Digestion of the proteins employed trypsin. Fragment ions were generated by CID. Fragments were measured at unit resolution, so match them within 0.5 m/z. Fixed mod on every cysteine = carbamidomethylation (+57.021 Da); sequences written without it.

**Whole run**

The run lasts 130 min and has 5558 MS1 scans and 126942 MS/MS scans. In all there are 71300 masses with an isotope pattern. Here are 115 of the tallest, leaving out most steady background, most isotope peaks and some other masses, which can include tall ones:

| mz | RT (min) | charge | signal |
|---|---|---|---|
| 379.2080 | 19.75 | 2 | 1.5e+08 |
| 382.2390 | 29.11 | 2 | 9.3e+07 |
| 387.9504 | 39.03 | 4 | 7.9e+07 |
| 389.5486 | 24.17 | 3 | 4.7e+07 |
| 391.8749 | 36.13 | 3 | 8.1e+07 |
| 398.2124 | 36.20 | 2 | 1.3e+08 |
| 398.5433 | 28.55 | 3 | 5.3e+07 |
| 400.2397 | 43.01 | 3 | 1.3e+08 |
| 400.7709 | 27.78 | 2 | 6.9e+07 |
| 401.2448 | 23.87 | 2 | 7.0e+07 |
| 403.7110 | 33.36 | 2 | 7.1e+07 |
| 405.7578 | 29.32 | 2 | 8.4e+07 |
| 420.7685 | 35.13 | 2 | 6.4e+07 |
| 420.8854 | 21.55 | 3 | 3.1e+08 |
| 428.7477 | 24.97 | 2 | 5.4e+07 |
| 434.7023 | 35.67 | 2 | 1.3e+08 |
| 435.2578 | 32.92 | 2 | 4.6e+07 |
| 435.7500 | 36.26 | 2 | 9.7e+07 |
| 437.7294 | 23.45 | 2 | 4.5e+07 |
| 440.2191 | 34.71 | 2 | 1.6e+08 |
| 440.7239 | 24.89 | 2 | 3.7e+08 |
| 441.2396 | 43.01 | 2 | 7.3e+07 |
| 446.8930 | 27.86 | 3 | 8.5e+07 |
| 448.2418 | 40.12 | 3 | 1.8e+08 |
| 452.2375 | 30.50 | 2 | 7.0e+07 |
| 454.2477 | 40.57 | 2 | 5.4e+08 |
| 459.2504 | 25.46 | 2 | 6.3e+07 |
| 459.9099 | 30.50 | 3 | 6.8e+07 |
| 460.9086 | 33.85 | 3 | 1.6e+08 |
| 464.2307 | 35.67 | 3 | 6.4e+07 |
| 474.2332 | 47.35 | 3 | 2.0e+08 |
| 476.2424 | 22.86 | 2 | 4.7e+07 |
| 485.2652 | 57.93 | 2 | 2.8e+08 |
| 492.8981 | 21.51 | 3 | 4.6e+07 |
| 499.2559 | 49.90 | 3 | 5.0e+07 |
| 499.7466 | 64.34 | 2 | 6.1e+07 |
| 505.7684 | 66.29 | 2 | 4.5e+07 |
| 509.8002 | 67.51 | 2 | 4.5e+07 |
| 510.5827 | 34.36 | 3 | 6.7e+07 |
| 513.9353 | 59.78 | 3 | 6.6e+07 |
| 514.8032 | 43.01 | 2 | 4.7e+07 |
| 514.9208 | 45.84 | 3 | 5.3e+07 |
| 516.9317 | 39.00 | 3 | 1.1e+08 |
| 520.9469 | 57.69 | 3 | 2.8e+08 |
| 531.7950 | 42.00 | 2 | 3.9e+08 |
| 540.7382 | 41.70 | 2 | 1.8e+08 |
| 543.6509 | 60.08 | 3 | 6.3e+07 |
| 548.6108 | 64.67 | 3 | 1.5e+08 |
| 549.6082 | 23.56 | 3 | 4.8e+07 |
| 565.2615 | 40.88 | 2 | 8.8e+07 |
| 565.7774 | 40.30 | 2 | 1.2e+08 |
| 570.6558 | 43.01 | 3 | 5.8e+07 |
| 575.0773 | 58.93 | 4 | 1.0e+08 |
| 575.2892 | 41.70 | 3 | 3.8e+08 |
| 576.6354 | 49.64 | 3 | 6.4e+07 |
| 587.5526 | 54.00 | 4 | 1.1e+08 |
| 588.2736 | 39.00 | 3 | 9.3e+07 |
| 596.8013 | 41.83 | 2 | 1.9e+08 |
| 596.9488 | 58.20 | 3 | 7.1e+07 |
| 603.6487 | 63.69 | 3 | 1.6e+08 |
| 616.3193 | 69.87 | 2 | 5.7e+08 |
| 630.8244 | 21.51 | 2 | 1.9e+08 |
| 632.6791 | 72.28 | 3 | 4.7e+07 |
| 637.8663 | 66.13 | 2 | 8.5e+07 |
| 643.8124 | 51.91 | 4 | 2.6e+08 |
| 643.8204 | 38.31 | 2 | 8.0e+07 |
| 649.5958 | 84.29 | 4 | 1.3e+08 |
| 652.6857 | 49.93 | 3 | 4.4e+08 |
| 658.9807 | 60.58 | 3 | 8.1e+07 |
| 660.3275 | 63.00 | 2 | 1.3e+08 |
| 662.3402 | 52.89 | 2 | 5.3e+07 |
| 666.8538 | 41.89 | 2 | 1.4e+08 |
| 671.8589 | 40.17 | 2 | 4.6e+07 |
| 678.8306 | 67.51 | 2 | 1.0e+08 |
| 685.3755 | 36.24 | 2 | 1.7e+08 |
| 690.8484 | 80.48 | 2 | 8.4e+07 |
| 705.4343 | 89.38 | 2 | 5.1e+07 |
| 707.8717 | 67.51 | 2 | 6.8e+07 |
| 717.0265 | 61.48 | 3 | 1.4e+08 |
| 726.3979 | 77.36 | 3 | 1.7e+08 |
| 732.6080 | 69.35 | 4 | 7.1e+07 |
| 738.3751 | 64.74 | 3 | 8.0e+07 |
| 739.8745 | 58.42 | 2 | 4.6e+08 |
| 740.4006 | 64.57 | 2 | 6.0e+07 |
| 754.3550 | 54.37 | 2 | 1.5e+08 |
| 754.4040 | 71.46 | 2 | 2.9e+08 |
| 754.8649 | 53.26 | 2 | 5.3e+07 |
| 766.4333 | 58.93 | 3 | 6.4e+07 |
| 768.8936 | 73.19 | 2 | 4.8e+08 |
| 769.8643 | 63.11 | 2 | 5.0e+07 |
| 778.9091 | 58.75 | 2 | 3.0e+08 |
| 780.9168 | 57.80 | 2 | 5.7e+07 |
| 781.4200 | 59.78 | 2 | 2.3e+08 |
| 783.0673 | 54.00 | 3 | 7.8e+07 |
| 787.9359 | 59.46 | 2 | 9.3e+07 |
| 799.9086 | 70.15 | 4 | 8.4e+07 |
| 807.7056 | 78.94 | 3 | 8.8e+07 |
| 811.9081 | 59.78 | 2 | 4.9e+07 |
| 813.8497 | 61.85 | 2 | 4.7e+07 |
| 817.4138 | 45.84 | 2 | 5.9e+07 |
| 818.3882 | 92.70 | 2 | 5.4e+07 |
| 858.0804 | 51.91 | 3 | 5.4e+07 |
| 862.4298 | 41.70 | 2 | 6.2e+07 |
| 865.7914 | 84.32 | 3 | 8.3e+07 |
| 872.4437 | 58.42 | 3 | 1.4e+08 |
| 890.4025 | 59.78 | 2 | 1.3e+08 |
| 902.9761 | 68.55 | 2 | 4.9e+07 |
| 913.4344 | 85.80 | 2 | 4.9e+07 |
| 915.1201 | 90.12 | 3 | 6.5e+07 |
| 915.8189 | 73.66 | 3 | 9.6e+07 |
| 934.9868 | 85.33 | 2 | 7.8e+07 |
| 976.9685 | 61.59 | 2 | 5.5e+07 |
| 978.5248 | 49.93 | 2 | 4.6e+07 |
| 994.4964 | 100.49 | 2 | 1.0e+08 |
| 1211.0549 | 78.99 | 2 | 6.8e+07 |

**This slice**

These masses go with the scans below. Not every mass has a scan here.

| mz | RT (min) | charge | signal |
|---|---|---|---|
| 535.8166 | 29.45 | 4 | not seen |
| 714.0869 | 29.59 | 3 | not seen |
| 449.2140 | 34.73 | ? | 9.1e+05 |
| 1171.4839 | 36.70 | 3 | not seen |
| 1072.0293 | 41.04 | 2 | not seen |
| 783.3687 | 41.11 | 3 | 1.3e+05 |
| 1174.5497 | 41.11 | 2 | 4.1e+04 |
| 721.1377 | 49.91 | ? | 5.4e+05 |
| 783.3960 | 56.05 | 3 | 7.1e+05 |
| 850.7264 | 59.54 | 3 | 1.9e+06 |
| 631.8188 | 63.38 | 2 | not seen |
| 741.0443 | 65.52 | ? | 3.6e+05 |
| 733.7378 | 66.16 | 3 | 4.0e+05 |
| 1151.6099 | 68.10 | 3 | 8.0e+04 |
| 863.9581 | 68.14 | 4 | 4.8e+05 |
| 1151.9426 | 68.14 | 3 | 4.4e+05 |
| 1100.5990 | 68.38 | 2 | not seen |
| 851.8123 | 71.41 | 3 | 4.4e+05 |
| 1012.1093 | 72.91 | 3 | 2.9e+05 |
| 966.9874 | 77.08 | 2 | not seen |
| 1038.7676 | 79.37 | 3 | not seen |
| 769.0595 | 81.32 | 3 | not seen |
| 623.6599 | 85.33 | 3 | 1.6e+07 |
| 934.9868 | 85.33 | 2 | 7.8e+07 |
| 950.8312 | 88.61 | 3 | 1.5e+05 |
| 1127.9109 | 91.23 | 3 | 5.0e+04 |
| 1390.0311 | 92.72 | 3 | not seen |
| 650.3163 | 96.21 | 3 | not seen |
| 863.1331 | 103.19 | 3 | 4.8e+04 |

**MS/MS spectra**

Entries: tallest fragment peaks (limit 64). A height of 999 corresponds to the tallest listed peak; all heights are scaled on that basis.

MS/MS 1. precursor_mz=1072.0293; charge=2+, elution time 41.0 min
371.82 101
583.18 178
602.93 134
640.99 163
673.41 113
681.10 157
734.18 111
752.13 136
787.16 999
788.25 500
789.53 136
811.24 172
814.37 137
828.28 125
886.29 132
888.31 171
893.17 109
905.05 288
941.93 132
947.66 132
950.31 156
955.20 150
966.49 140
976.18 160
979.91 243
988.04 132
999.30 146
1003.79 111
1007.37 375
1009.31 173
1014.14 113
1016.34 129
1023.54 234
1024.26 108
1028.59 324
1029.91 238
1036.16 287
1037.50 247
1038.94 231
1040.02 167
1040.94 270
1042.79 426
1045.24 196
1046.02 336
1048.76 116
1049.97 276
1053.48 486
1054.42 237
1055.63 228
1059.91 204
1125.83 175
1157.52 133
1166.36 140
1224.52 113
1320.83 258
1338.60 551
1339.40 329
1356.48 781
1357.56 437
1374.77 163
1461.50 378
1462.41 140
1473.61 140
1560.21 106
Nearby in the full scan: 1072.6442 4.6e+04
What each peak is:
| m/z | ion |
|---|---|
| 602.93 | y6 |
| 787.16 | y8 |
| 886.29 | y9 |
| 1461.50 | y14 |
| 583.18 | b7 |
| 1356.48 | b14 |
| 752.13 | b9-NH3 |
| 1338.60 | b14-H2O |
| 788.25 | y8 13C |
| 1339.40 | b14-H2O 13C |
| 1357.56 | b14 13C |
| 1462.41 | y14 13C |
Candidates, best first:
* AASAGPQVSCVQTVPSDGQGVK, probable, 90%

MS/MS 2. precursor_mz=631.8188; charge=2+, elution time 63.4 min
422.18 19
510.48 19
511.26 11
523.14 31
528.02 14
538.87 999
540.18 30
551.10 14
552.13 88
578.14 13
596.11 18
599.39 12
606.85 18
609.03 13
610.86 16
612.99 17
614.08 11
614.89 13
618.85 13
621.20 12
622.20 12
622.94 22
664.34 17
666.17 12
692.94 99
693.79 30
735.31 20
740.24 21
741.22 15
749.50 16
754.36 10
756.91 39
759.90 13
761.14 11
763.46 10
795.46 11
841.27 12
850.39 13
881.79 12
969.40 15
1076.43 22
What each peak is:
| m/z | ion |
|---|---|
| 523.14 | y5 |
| 735.31 | y7 |
| 1076.43 | y10 |
| 538.87 | y10^2+ |
| 740.24 | b7 |
| 622.94 | precursor-H2O^2+ |
Candidates, best first:
* ADPEDVITGAFK, secure, 99%

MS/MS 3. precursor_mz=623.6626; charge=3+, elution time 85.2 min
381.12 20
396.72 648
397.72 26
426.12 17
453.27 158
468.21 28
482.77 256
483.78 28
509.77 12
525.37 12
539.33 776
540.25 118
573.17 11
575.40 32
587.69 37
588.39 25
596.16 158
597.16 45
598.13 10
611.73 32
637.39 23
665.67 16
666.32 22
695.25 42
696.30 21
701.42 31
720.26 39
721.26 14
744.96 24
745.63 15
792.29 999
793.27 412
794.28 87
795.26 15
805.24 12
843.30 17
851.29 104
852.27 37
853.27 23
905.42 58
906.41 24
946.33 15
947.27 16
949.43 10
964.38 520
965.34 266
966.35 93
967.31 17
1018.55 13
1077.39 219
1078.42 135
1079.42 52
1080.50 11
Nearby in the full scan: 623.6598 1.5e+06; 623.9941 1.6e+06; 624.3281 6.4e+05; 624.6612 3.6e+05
What each peak is:
| m/z | ion |
|---|---|
| 468.21 | y4 |
| 596.16 | y6 |
| 695.25 | y7 |
| 792.29 | y8 |
| 396.72 | y8^2+ |
| 905.42 | y9 |
| 453.27 | y9^2+ |
| 1018.55 | y10 |
| 575.40 | y11^2+ |
| 720.26 | b6 |
| 851.29 | b7 |
| 964.38 | b8 |
| 482.77 | b8^2+ |
| 1077.39 | b9 |
| 587.69 | b10^2+ |
| 637.39 | b11^2+ |
| 701.42 | b13^2+ |
| 744.96 | b14^2+ |
| 539.33 | b9^2+ or y5 |
| 597.16 | y6 13C |
| 696.30 | y7 13C |
| 721.26 | b6 13C |
| 793.27 | y8 13C |
| 852.27 | b7 13C |
| 906.41 | y9 13C |
| 965.34 | b8 13C |
| 1078.42 | b9 13C |
Candidates, best first:
* LAMQEFMILPVGASSFK, secure, 99%

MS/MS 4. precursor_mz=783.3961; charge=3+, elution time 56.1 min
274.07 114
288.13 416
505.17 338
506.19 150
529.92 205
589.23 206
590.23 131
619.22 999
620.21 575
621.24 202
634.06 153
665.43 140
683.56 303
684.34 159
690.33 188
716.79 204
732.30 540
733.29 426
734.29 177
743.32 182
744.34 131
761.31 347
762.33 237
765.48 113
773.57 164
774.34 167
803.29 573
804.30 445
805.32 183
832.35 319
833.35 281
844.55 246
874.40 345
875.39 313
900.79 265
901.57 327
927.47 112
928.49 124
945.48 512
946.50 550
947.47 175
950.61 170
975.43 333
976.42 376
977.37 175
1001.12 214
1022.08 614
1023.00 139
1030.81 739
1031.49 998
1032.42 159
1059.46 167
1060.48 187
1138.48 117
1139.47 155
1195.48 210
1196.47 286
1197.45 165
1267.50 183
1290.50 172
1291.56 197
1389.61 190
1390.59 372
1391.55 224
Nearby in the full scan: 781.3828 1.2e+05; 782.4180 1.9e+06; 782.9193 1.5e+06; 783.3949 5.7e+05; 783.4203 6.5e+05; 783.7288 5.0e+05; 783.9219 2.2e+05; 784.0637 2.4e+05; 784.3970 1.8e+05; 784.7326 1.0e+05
What each peak is: nothing assigned
Candidates, best first: unidentified

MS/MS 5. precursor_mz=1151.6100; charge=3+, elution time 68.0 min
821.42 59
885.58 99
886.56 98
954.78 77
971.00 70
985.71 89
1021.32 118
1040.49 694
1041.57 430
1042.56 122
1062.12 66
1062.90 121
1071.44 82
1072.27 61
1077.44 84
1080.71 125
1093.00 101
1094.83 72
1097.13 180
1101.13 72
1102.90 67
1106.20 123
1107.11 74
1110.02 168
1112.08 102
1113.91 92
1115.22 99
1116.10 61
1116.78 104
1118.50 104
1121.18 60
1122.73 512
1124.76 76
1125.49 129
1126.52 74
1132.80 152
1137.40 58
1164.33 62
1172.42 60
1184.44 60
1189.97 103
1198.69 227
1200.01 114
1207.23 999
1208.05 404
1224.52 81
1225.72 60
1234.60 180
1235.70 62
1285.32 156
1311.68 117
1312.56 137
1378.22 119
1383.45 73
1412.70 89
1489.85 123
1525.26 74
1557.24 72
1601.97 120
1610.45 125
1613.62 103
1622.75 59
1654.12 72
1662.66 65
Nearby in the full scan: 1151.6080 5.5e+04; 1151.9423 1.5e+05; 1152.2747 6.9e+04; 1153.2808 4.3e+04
What each peak is:
| m/z | ion |
|---|---|
| 1040.49 | y10 |
| 1224.52 | y12 |
| 1311.68 | y13 |
| 1412.70 | y14 |
| 1234.60 | y23^2+ |
| 1285.32 | y24^2+ |
| 1378.22 | y26^2+ |
| 985.71 | b9 |
| 1021.32 | b18^2+ |
| 1071.44 | b19^2+ |
| 1115.22 | b20^2+ |
| 1207.23 | b22^2+ |
| 1312.56 | b24^2+ |
| 1489.85 | b27^2+ |
| 1525.26 | b28^2+ |
| 1610.45 | b30^2+ |
| 1654.12 | b31^2+ |
| 1106.20 | b20-H2O^2+ |
| 1041.57 | y10 13C |
| 1225.72 | y12 13C |
Candidates, best first:
* VLKEVESVTPEHCIFASNTSALPINQIAAVSK, probable, 90%

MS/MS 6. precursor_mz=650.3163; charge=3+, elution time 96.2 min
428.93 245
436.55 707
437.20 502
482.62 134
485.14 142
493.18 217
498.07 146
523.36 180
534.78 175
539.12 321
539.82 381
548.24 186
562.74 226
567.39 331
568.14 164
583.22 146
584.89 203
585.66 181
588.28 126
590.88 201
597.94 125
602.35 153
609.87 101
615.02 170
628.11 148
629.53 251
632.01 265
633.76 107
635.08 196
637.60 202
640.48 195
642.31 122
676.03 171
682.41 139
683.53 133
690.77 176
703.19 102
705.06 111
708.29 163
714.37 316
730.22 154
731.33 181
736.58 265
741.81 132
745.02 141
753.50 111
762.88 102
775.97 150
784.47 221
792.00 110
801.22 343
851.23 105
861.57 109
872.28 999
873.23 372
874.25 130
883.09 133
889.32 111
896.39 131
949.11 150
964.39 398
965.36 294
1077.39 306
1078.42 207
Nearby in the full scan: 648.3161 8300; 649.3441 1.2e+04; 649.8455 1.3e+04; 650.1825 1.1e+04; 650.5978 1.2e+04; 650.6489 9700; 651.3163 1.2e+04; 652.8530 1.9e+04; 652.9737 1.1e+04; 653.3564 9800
What each peak is:
| m/z | ion |
|---|---|
| 548.24 | y4 |
| 676.03 | y6 |
| 872.28 | y8 |
| 436.55 | y8^2+ |
| 493.18 | y9^2+ |
| 753.50 | y13^2+ |
| 883.09 | y15^2+ |
| 851.23 | b7 |
| 964.39 | b8 |
| 482.62 | b8^2+ |
| 1077.39 | b9 |
| 539.12 | b9^2+ |
| 637.60 | b11^2+ |
| 703.19 | b6-NH3 |
| 873.23 | y8 13C |
| 965.36 | b8 13C |
| 1078.42 | b9 13C |
Candidates, best first:
* LAMQEFMILPVGASS[Phospho]FK, uncertain, 50%
* LAMQEFMILPVGAS[Phospho]SFK, uncertain, 45%
The peaks do not settle the modification site.

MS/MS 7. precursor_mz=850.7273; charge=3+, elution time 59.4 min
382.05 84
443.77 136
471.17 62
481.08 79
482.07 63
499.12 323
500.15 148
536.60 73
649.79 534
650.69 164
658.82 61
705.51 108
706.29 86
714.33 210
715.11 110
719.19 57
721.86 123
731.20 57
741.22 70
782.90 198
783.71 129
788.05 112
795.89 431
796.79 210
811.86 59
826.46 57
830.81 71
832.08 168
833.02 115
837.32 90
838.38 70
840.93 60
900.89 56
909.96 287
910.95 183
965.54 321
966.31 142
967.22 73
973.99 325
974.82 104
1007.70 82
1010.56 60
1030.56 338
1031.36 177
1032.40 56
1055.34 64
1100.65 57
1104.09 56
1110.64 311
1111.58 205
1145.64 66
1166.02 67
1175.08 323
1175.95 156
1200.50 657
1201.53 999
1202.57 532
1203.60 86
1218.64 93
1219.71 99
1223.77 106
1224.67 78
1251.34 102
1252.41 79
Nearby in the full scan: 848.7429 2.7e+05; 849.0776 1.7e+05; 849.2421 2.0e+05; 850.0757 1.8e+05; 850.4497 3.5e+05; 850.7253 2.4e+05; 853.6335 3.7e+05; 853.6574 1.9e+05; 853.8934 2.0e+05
What each peak is:
| m/z | ion |
|---|---|
| 443.77 | y8^2+ |
| 1201.53 | y10 |
| 795.89 | y13^2+ |
| 973.99 | y16^2+ |
| 1030.56 | y17^2+ |
| 1110.64 | y18^2+ |
| 1175.08 | y19^2+ |
| 1218.64 | y20^2+ |
| 731.20 | b6 |
| 705.51 | y12-H2O^2+ |
| 1166.02 | y19-H2O^2+ |
| 1100.65 | b18-H2O^2+ |
| 649.79 | y11^2+ or y16^3+ |
| 1202.57 | y10 13C |
Candidates, best first:
* LSECLQEVYEPEWPGRDEANK isolated at M+1, probable, 90%

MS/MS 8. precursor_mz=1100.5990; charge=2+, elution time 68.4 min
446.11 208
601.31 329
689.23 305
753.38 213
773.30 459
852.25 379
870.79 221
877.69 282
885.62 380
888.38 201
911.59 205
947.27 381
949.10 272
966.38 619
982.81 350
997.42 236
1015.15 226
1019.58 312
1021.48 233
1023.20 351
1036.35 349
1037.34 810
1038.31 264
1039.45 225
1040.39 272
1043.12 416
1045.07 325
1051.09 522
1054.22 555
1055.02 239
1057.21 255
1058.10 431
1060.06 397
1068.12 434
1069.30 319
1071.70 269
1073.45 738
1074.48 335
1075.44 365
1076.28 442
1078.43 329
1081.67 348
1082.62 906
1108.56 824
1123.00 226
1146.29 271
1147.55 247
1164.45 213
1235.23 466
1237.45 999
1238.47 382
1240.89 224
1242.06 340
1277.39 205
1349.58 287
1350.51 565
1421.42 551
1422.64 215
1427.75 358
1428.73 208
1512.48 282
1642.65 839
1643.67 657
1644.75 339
What each peak is:
| m/z | ion |
|---|---|
| 601.31 | y5 |
| 773.30 | y7 |
| 888.38 | y8 |
| 1074.48 | y10 |
| 1642.65 | y15 |
| 1051.09 | y20^2+ |
| 1427.75 | b14 |
| 1428.73 | b14 13C |
| 1643.67 | y15 13C |
Candidates, best first:
* VAGMAKPNMIISVN[Deamidated]GDLVTIR, favoured, 75%
* another sequence or form, outside chance, 25%

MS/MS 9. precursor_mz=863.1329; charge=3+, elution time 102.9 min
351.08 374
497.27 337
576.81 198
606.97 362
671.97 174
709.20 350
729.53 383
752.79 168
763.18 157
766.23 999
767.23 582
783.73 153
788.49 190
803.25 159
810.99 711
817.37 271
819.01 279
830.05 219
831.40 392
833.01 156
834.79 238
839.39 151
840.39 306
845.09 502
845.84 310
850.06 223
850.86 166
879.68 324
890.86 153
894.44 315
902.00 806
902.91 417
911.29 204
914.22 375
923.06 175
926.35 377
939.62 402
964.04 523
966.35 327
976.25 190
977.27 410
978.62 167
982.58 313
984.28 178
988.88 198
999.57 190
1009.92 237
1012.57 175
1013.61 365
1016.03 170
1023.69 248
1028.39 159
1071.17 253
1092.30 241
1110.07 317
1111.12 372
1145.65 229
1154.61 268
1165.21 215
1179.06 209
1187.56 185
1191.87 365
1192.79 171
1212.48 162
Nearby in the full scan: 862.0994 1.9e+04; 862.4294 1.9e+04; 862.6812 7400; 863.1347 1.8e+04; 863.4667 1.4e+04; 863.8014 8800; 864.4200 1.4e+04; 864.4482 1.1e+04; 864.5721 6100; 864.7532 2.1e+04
What each peak is:
| m/z | ion |
|---|---|
| 351.08 | y3 |
| 709.20 | y7 |
| 766.23 | y8 |
| 966.35 | y10 |
| 803.25 | y15^2+ |
| 839.39 | y16^2+ |
| 1023.69 | y20^2+ |
| 1187.56 | y24^2+ |
| 729.53 | b15^2+ |
| 810.99 | b16^2+ |
| 939.62 | b19^2+ |
| 1191.87 | b24^2+ |
| 902.00 | b18-H2O^2+ |
| 767.23 | y8 13C |
Candidates, best first:
* VLVTGAAGQIAYSLLYSIGN[Deamidated]GSVFGK isolated at M+1, favoured, 75%
* another sequence or form, outside chance, 25%

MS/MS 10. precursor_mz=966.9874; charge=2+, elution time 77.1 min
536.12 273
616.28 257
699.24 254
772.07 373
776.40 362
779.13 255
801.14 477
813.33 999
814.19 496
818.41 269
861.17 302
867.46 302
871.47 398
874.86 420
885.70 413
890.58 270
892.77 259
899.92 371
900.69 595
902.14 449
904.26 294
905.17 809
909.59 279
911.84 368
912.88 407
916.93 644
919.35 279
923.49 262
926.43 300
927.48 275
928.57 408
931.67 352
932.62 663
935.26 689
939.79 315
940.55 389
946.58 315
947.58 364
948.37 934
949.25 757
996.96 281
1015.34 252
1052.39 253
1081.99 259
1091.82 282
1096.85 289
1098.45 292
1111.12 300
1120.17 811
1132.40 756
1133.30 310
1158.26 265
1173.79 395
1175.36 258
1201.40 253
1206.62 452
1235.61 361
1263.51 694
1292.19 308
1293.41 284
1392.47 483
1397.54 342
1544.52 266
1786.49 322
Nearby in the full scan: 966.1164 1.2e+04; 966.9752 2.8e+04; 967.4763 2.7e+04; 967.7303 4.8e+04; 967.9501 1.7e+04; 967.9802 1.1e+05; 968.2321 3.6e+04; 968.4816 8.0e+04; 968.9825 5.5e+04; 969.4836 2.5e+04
What each peak is:
| m/z | ion |
|---|---|
| 536.12 | y4 |
| 699.24 | y5 |
| 813.33 | y6 |
| 1132.40 | y9 |
| 1263.51 | y10 |
| 1392.47 | y11 |
| 874.86 | y14^2+ |
| 801.14 | b7 |
| 1397.54 | b12 |
| 1544.52 | b13 |
| 814.19 | y6 13C |
| 1133.30 | y9 13C |
Candidates, best first:
* IAQDLEMYGVNYFTIR, probable, 90%

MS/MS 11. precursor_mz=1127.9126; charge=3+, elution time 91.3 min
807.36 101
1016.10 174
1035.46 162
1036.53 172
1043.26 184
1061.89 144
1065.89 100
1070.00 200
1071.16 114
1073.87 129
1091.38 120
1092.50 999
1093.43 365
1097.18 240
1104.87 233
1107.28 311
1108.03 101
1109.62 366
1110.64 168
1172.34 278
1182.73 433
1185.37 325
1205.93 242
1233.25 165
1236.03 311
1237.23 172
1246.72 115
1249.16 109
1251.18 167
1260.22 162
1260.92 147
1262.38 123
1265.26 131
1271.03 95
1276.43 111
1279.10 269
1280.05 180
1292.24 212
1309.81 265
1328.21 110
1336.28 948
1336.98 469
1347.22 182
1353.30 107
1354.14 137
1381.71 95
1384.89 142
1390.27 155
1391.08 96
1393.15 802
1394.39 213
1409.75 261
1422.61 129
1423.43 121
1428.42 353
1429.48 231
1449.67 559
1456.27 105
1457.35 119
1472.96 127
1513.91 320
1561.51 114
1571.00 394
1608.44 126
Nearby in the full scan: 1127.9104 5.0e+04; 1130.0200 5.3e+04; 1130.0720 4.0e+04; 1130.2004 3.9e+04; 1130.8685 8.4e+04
What each peak is:
| m/z | ion |
|---|---|
| 1107.28 | y18^2+ |
| 1185.37 | y20^2+ |
| 1236.03 | y21^2+ |
| 1279.10 | y22^2+ |
| 1336.28 | y23^2+ |
| 1393.15 | y24^2+ |
| 1449.67 | y25^2+ |
| 1513.91 | y26^2+ |
| 1561.51 | b27^2+ or y27-H2O^2+ |
Candidates, best first:
* QILEILNSTGVEYETFDILEDEEVRQGLK isolated at M+1, favoured, 80%
* QILEILNSTGVEYETFDILEDEEVRQ[Deamidated]GLK, outside chance, 5%
* another sequence or form, outside chance, 15%
The 1 Da shift has two readings: isotope or deamidation.

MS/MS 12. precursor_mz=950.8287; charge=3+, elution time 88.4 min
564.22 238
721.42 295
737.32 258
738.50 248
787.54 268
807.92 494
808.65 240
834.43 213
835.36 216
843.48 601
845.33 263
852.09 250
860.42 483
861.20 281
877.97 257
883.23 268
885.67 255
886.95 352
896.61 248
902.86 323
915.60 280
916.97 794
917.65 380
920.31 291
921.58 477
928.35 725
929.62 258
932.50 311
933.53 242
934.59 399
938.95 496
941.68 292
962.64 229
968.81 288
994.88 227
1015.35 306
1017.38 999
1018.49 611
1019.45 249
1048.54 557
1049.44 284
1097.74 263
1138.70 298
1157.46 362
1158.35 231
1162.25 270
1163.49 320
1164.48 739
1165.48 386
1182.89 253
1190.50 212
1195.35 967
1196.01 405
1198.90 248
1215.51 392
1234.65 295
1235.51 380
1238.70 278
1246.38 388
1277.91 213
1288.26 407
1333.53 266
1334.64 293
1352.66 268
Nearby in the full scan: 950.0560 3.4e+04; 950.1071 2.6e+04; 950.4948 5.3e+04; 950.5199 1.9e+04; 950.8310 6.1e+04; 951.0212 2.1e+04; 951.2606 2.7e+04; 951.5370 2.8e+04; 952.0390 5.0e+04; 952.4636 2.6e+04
What each peak is:
| m/z | ion |
|---|---|
| 721.42 | y6 |
| 1164.48 | y10 |
| 1235.51 | y11 |
| 1157.46 | b11 |
| 807.92 | b15^2+ |
| 843.48 | b16^2+ |
| 916.97 | b17^2+ |
| 1138.70 | b21^2+ |
| 1195.35 | b22^2+ |
| 1238.70 | b23^2+ |
| 1288.26 | b24^2+ |
| 834.43 | b16-H2O^2+ |
| 1017.38 | y9 or y18^2+ |
| 1158.35 | b11 13C |
| 1165.48 | y10 13C |
Candidates, best first:
* AGLSLKDMDLIDVNEAFAPQFLSVQK isolated at M+1, favoured, 70%
* another sequence or form, outside chance, 30%

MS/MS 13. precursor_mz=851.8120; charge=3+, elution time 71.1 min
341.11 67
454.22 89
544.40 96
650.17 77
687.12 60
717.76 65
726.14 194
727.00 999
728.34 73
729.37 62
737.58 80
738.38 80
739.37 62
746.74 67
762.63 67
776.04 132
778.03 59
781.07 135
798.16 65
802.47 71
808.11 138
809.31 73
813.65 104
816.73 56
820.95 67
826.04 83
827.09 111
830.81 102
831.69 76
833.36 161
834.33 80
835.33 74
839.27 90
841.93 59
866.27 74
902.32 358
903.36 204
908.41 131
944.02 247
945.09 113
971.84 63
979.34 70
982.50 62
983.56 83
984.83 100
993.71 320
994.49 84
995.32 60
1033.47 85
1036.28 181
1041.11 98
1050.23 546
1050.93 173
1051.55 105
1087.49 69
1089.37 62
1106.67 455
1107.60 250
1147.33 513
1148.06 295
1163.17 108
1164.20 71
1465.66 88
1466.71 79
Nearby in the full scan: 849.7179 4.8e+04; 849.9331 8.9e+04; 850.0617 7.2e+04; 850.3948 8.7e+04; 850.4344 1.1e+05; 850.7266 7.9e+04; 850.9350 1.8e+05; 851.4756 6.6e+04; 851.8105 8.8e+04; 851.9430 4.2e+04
What each peak is:
| m/z | ion |
|---|---|
| 902.32 | y8 |
| 1087.49 | y10 |
| 908.41 | y17^2+ |
| 944.02 | y18^2+ |
| 993.71 | y19^2+ |
| 1050.23 | y20^2+ |
| 1106.67 | y21^2+ |
| 1163.17 | y22^2+ |
| 776.04 | y22^3+ |
| 341.11 | b3 |
| 454.22 | b4 |
| 737.58 | b7 |
| 1465.66 | b14 |
| 826.04 | b16^2+ |
| 727.00 | b21^3+ |
| 1147.33 | b22^2+ |
| 1041.11 | y20-H2O^2+ |
| 544.40 | y10^2+ or y15^3+ |
| 903.36 | y8 13C |
| 1466.71 | b14 13C |
Candidates, best first:
* LNIIIVAEGAIDKN[Deamidated]GKPITSEDIK isolated at M+1, probable, 90%

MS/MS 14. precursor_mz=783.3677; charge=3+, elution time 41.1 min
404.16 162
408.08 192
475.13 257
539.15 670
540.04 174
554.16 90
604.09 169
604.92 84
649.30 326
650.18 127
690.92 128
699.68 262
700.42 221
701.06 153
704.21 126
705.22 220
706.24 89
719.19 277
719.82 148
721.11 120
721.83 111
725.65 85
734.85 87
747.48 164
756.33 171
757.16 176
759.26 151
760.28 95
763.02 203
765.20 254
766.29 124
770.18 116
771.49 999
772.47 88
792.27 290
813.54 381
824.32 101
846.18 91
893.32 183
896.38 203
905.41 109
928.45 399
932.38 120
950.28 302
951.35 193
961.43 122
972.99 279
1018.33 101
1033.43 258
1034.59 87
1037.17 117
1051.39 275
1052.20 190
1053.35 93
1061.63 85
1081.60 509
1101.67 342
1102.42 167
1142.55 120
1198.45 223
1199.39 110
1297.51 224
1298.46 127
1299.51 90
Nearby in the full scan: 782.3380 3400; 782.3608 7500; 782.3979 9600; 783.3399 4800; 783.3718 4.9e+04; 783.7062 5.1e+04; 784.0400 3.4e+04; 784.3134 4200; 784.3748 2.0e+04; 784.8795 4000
What each peak is:
| m/z | ion |
|---|---|
| 404.16 | y3 |
| 475.13 | y4 |
| 705.22 | y6 |
| 792.27 | y7 |
| 893.32 | y8 |
| 950.28 | y9 |
| 1051.39 | y10 |
| 763.02 | y15^2+ |
| 813.54 | y16^2+ |
| 905.41 | y18^2+ |
| 408.08 | b5 |
| 539.15 | b6 |
| 824.32 | b9 |
| 1198.45 | b13 |
| 1297.51 | b14 |
| 649.30 | b14^2+ |
| 699.68 | b15^2+ |
| 972.99 | b21^2+ |
| 1101.67 | b23^2+ |
| 1081.60 | y22-H2O^2+ |
| 690.92 | b15-H2O^2+ |
| 928.45 | b20-H2O^2+ |
| 604.09 | y5 or y12^2+ |
| 719.19 | y14^2+ or b16-H2O^2+ |
| 540.04 | b6 13C |
| 706.24 | y6 13C |
| 951.35 | y9 13C |
| 1052.20 | y10 13C |
| 1199.39 | b13 13C |
| 1298.46 | b14 13C |
Candidates, best first:
* APPAAMPSTSTEGVTGTSTEAQEK, secure, 99%

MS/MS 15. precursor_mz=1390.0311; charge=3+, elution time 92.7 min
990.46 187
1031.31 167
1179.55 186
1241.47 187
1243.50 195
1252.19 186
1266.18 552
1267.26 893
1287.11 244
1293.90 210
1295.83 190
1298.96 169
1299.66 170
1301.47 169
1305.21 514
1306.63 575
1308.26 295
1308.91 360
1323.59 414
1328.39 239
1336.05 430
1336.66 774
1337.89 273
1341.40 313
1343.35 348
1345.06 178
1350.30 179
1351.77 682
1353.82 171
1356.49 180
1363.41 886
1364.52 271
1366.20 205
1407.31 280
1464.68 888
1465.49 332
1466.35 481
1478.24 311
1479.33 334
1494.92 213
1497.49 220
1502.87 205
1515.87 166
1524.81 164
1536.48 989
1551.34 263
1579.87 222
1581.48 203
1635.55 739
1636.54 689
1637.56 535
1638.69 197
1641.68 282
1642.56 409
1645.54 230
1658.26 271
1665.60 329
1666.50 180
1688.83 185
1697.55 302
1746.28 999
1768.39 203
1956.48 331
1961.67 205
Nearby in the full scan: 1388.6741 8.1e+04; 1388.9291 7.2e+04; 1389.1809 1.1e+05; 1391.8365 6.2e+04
What each peak is:
| m/z | ion |
|---|---|
| 1323.59 | y12 |
| 1665.60 | y16 |
| 1336.05 | y25^2+ |
| 1466.35 | y27^2+ |
| 1746.28 | y32^2+ |
| 1956.48 | y36^2+ |
| 1366.20 | y38^3+ |
| 1308.26 | b24^2+ |
| 1351.77 | b25^2+ |
| 1479.33 | b28^2+ |
| 1961.67 | b37^2+ |
| 1666.50 | y16 13C |
Candidates, best first:
* AALPSHVVTMLDNFPTNLHPMSQLSAAITALN[Deamidated]SESNFAR isolated at M+1, outside chance, 35%
* AALPSHVVTMLDNFPTN[Deamidated]LHPMSQLSAAITALNSESNFAR isolated at M+1, outside chance, 10%
* another sequence or form, uncertain, 55%

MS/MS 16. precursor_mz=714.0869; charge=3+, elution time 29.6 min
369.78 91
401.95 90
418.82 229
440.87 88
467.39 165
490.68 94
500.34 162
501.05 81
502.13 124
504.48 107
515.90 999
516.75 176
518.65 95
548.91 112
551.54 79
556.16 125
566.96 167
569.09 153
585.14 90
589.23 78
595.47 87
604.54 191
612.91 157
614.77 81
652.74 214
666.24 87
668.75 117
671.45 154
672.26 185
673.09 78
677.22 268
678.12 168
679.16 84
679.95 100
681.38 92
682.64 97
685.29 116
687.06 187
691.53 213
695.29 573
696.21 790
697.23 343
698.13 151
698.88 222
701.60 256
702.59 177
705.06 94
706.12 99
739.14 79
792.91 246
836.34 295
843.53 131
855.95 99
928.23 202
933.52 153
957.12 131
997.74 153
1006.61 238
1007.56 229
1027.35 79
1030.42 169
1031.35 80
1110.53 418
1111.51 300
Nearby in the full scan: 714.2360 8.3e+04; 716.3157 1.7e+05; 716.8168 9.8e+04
What each peak is:
| m/z | ion |
|---|---|
| 739.14 | y7 |
| 836.34 | y8 |
| 418.82 | y8^2+ |
| 933.52 | y9 |
| 1030.42 | y10 |
| 515.90 | y10^2+ |
| 551.54 | y11^2+ |
| 792.91 | y15^2+ |
| 957.12 | y18^2+ |
| 1006.61 | y19^2+ |
| 1110.53 | b10 |
| 604.54 | b11^2+ |
| 652.74 | b12^2+ |
| 701.60 | b13^2+ |
| 556.16 | b5 or b10^2+ |
| 997.74 | b19^2+ or y19-H2O^2+ |
| 1031.35 | y10 13C |
| 1111.51 | b10 13C |
Candidates, best first:
* KVVTKPKEEAPPPPVPEVAK, secure, 99%

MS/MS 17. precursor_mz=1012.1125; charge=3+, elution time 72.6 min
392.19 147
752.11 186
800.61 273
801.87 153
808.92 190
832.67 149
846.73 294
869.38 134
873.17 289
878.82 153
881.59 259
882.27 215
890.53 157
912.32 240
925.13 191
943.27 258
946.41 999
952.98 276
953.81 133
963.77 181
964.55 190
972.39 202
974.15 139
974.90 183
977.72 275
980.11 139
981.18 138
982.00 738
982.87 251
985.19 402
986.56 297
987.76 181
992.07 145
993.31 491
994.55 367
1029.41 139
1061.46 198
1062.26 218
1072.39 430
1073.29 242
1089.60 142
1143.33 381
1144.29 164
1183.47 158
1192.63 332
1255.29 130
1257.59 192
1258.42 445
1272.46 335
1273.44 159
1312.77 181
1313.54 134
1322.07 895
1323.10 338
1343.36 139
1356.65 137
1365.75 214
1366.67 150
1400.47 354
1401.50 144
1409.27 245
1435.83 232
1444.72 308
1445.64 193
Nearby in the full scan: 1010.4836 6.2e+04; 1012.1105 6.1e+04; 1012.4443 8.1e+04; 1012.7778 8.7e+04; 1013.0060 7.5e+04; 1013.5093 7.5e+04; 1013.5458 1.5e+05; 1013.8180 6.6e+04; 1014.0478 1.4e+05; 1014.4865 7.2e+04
What each peak is:
| m/z | ion |
|---|---|
| 392.19 | y4 |
| 912.32 | y8 |
| 1072.39 | y9 |
| 1143.33 | y10 |
| 1272.46 | y11 |
| 1343.36 | y12 |
| 1400.47 | y13 |
| 846.73 | b17^2+ |
| 882.27 | b18^2+ |
| 946.41 | b19^2+ |
| 982.00 | b20^2+ |
| 1062.26 | b21^2+ |
| 1192.63 | b23^2+ |
| 1258.42 | b24^2+ |
| 1322.07 | b25^2+ |
| 1365.75 | b26^2+ |
| 1409.27 | b27^2+ |
| 1444.72 | b28^2+ |
| 808.92 | b16-H2O^2+ |
| 1183.47 | b23-H2O^2+ |
| 1356.65 | b26-H2O^2+ |
| 1073.29 | y9 13C |
| 1144.29 | y10 13C |
| 1273.44 | y11 13C |
| 1401.50 | y13 13C |
Candidates, best first:
* RGTGGDSGPEEDYLSLGAEACNFMQSSAK, secure, 99%

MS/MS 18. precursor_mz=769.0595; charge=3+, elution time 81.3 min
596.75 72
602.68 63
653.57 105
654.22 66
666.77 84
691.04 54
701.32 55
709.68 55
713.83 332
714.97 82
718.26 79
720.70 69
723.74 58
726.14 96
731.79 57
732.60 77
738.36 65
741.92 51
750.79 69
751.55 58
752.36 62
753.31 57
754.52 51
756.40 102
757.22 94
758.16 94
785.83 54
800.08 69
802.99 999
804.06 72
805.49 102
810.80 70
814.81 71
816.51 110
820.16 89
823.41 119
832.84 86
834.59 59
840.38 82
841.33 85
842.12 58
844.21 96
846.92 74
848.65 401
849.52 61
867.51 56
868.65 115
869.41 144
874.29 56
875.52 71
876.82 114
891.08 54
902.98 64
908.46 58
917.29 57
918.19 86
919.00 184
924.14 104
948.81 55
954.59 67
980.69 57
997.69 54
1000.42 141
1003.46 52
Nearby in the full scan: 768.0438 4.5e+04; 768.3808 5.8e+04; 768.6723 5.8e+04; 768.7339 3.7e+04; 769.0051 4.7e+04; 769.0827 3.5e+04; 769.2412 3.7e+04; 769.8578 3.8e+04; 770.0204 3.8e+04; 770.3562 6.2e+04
What each peak is:
| m/z | ion |
|---|---|
| 805.49 | y7 |
| 726.14 | b7 |
Candidates, best first:
* RGPSPACSDSSTLALIHSALHK, uncertain, 55%
* another sequence or form, uncertain, 45%

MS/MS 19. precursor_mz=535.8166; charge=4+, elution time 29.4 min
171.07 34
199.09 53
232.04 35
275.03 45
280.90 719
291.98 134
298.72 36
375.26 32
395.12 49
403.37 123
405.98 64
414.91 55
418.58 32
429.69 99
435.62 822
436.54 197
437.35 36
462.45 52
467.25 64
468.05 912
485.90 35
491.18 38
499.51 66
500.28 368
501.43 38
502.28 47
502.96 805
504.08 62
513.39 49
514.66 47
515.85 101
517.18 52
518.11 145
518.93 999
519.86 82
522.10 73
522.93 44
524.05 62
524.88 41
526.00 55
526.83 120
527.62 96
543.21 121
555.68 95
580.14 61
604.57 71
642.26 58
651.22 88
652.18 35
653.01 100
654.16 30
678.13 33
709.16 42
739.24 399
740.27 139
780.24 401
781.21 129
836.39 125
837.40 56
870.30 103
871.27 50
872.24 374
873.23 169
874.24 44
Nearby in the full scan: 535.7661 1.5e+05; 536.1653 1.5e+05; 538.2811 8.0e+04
The same neutral mass as scan 16, in a different charge state and at about the same time. Recurring here: that scan's b12^2+, y7, y8 and y10^2+.
What each peak is:
| m/z | ion |
|---|---|
| 543.21 | y5 |
| 642.26 | y6 |
| 739.24 | y7 |
| 836.39 | y8 |
| 515.85 | y10^2+ |
| 555.68 | b10^2+ |
| 403.37 | b11^3+ |
| 653.01 | b12^2+ |
| 435.62 | b12^3+ |
| 468.05 | b13^3+ |
| 500.28 | b14^3+ |
| 740.27 | y7 13C |
| 837.40 | y8 13C |
Candidates, best first:
* KVVTKPKEEAPPPPVPEVAK, probable, 90%

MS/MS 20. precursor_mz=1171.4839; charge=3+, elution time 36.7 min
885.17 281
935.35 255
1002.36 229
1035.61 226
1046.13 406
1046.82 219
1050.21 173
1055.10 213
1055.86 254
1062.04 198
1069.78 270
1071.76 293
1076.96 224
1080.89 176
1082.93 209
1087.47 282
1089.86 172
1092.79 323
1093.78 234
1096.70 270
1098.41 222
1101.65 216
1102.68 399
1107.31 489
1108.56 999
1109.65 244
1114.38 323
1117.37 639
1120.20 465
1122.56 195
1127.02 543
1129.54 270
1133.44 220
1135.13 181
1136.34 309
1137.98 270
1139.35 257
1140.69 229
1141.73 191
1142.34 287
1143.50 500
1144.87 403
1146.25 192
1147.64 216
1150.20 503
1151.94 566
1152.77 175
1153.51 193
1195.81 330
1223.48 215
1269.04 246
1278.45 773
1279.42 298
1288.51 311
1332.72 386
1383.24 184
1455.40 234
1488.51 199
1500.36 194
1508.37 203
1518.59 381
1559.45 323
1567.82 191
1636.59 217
What each peak is:
| m/z | ion |
|---|---|
| 935.35 | y8 |
| 1278.45 | y11 |
| 1636.59 | y15 |
| 1288.51 | y24^2+ |
| 1142.34 | y33^3+ |
| 1035.61 | b11 |
| 1002.36 | b21^2+ |
| 1117.37 | b23^2+ |
| 1518.59 | b30^2+ |
| 1133.44 | b12-NH3 |
| 1279.42 | y11 13C |
Candidates, best first:
* SANSSSDTVSVDHDSSGNQGATEPMDTETQEDGR isolated at M+1, probable, 90%

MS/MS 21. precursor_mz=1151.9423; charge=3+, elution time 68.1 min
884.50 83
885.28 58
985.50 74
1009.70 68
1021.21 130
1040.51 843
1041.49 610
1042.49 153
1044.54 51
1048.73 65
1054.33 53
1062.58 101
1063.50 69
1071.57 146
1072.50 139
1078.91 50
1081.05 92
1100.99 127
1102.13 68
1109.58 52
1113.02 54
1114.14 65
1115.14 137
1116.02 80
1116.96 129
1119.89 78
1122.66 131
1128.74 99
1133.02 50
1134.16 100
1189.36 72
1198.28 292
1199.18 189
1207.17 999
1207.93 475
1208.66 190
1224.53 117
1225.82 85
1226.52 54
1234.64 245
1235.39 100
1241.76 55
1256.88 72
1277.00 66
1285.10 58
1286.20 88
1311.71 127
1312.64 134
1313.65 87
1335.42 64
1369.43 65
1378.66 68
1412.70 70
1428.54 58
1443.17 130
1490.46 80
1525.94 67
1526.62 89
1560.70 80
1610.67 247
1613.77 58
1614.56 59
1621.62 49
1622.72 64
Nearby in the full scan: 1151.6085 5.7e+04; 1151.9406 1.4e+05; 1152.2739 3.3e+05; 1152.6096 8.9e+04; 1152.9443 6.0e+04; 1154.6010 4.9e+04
What each peak is:
| m/z | ion |
|---|---|
| 1040.51 | y10 |
| 1224.53 | y12 |
| 1311.71 | y13 |
| 1412.70 | y14 |
| 1526.62 | y15 |
| 1613.77 | y16 |
| 1234.64 | y23^2+ |
| 1285.10 | y24^2+ |
| 1443.17 | y27^2+ |
| 1081.05 | y30^3+ |
| 884.50 | b8 |
| 985.50 | b9 |
| 1621.62 | b14 |
| 1021.21 | b18^2+ |
| 1071.57 | b19^2+ |
| 1115.14 | b20^2+ |
| 1207.17 | b22^2+ |
| 1312.64 | b24^2+ |
| 1560.70 | b29^2+ |
| 1610.67 | b30^2+ |
| 1062.58 | b19-H2O^2+ |
| 1041.49 | y10 13C |
Candidates, best first:
* VLKEVESVTPEHCIFASNTSALPINQIAAVSK isolated at M+1, probable, 90%

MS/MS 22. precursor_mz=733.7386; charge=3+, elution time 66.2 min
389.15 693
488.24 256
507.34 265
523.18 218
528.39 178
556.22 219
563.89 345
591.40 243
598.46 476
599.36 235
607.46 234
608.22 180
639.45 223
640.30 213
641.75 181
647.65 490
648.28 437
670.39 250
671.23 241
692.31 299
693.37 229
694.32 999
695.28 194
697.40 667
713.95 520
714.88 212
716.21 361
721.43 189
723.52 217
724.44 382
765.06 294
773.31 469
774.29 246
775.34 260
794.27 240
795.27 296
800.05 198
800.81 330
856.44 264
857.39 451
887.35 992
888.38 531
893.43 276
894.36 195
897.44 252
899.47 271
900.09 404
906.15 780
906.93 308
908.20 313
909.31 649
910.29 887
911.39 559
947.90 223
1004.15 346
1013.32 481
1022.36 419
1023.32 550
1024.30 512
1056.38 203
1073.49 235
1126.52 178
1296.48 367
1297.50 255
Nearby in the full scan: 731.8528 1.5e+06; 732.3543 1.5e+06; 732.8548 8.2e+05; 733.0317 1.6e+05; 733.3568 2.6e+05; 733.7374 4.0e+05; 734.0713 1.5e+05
What each peak is:
| m/z | ion |
|---|---|
| 389.15 | y3 |
| 488.24 | y4 |
| 716.21 | y6 |
| 773.31 | y7 |
| 887.35 | y8 |
| 1073.49 | y10 |
| 900.09 | b9 |
| 507.34 | b10^2+ |
| 1126.52 | b11 |
| 563.89 | b11^2+ |
| 607.46 | b12^2+ |
| 713.95 | b14^2+ |
| 800.05 | b16^2+ |
| 856.44 | b17^2+ |
| 906.15 | b18^2+ |
| 1013.32 | b10 or b20^2+ |
| 774.29 | y7 13C |
| 888.38 | y8 13C |
Candidates, best first:
* VAGMAKPNMIISVNGDLVTIR, secure, 99%

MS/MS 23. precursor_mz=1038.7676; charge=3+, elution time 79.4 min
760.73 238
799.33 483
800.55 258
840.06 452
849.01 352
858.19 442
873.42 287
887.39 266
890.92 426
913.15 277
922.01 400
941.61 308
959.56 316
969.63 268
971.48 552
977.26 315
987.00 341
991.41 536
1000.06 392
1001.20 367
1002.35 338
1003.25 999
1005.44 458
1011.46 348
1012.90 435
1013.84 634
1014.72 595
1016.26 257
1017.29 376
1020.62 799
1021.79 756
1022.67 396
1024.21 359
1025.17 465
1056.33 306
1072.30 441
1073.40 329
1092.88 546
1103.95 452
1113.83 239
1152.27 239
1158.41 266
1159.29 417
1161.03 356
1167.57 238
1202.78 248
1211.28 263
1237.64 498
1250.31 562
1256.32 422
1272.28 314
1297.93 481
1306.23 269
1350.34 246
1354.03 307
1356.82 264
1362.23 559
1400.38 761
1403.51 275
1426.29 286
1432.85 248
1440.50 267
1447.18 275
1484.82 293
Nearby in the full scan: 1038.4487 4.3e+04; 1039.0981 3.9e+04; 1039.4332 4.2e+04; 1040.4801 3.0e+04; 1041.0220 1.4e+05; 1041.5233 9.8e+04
What each peak is:
| m/z | ion |
|---|---|
| 1072.30 | y9 |
| 1158.41 | b12 |
| 858.19 | b16^2+ |
| 922.01 | b18^2+ |
| 1159.29 | b22^2+ |
| 1297.93 | b24^2+ |
| 1362.23 | b25^2+ |
| 1484.82 | b28^2+ |
| 913.15 | b18-H2O^2+ |
| 1356.82 | b26-H3PO4^2+ |
| 1073.40 | y9 13C |
Candidates, best first:
* RGTGGDSGPEEDYLS[Phospho]LGAEACNFMQSSAK, outside chance, 20%
* RGTGGDS[Phospho]GPEEDYLSLGAEACNFMQSSAK, outside chance, 10%
* RGTGGDSGPEEDY[Phospho]LSLGAEACNFMQSSAK, outside chance, 5%
* another sequence or form, favoured, 65%
The peaks do not settle the modification site.

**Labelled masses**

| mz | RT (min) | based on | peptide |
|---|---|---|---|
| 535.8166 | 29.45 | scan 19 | KVVTKPKEEAPPPPVPEVAK |
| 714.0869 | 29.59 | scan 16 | KVVTKPKEEAPPPPVPEVAK |
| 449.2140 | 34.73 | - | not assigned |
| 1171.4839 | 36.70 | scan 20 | SANSSSDTVSVDHDSSGNQGATEPMDTETQEDGR isolated at M+1 |
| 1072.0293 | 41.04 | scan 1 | AASAGPQVSCVQTVPSDGQGVK |
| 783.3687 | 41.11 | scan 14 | APPAAMPSTSTEGVTGTSTEAQEK |
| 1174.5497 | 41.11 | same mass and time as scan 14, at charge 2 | APPAAMPSTSTEGVTGTSTEAQEK |
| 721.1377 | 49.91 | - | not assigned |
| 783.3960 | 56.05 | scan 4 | not assigned |
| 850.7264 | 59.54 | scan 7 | LSECLQEVYEPEWPGRDEANK isolated at M+1 |
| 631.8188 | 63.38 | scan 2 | ADPEDVITGAFK |
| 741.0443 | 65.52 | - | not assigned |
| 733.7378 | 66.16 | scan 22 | VAGMAKPNMIISVNGDLVTIR |
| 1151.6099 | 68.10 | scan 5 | VLKEVESVTPEHCIFASNTSALPINQIAAVSK |
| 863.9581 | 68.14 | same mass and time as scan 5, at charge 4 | VLKEVESVTPEHCIFASNTSALPINQIAAVSK |
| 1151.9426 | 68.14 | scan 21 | VLKEVESVTPEHCIFASNTSALPINQIAAVSK isolated at M+1 |
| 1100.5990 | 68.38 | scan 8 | VAGMAKPNMIISVN[Deamidated]GDLVTIR (uncertain) |
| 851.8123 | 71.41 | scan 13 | LNIIIVAEGAIDKN[Deamidated]GKPITSEDIK isolated at M+1 |
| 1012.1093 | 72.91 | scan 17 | RGTGGDSGPEEDYLSLGAEACNFMQSSAK |
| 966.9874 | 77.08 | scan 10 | IAQDLEMYGVNYFTIR |
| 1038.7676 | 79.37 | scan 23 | RGTGGDSGPEEDYLS[Phospho]LGAEACNFMQSSAK (only a guess) |
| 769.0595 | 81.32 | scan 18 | RGPSPACSDSSTLALIHSALHK (uncertain) |
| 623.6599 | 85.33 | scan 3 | LAMQEFMILPVGASSFK |
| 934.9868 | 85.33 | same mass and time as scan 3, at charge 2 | LAMQEFMILPVGASSFK |
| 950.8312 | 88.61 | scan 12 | AGLSLKDMDLIDVNEAFAPQFLSVQK isolated at M+1 (uncertain) |
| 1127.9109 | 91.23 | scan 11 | QILEILNSTGVEYETFDILEDEEVRQGLK isolated at M+1 (uncertain) |
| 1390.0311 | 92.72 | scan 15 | AALPSHVVTMLDNFPTNLHPMSQLSAAITALN[Deamidated]SESNFAR isolated at M+1 (only a guess) |
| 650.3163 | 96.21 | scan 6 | LAMQEFMILPVGASS[Phospho]FK (site uncertain) |
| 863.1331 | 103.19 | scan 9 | VLVTGAAGQIAYSLLYSIGN[Deamidated]GSVFGK isolated at M+1 (uncertain) |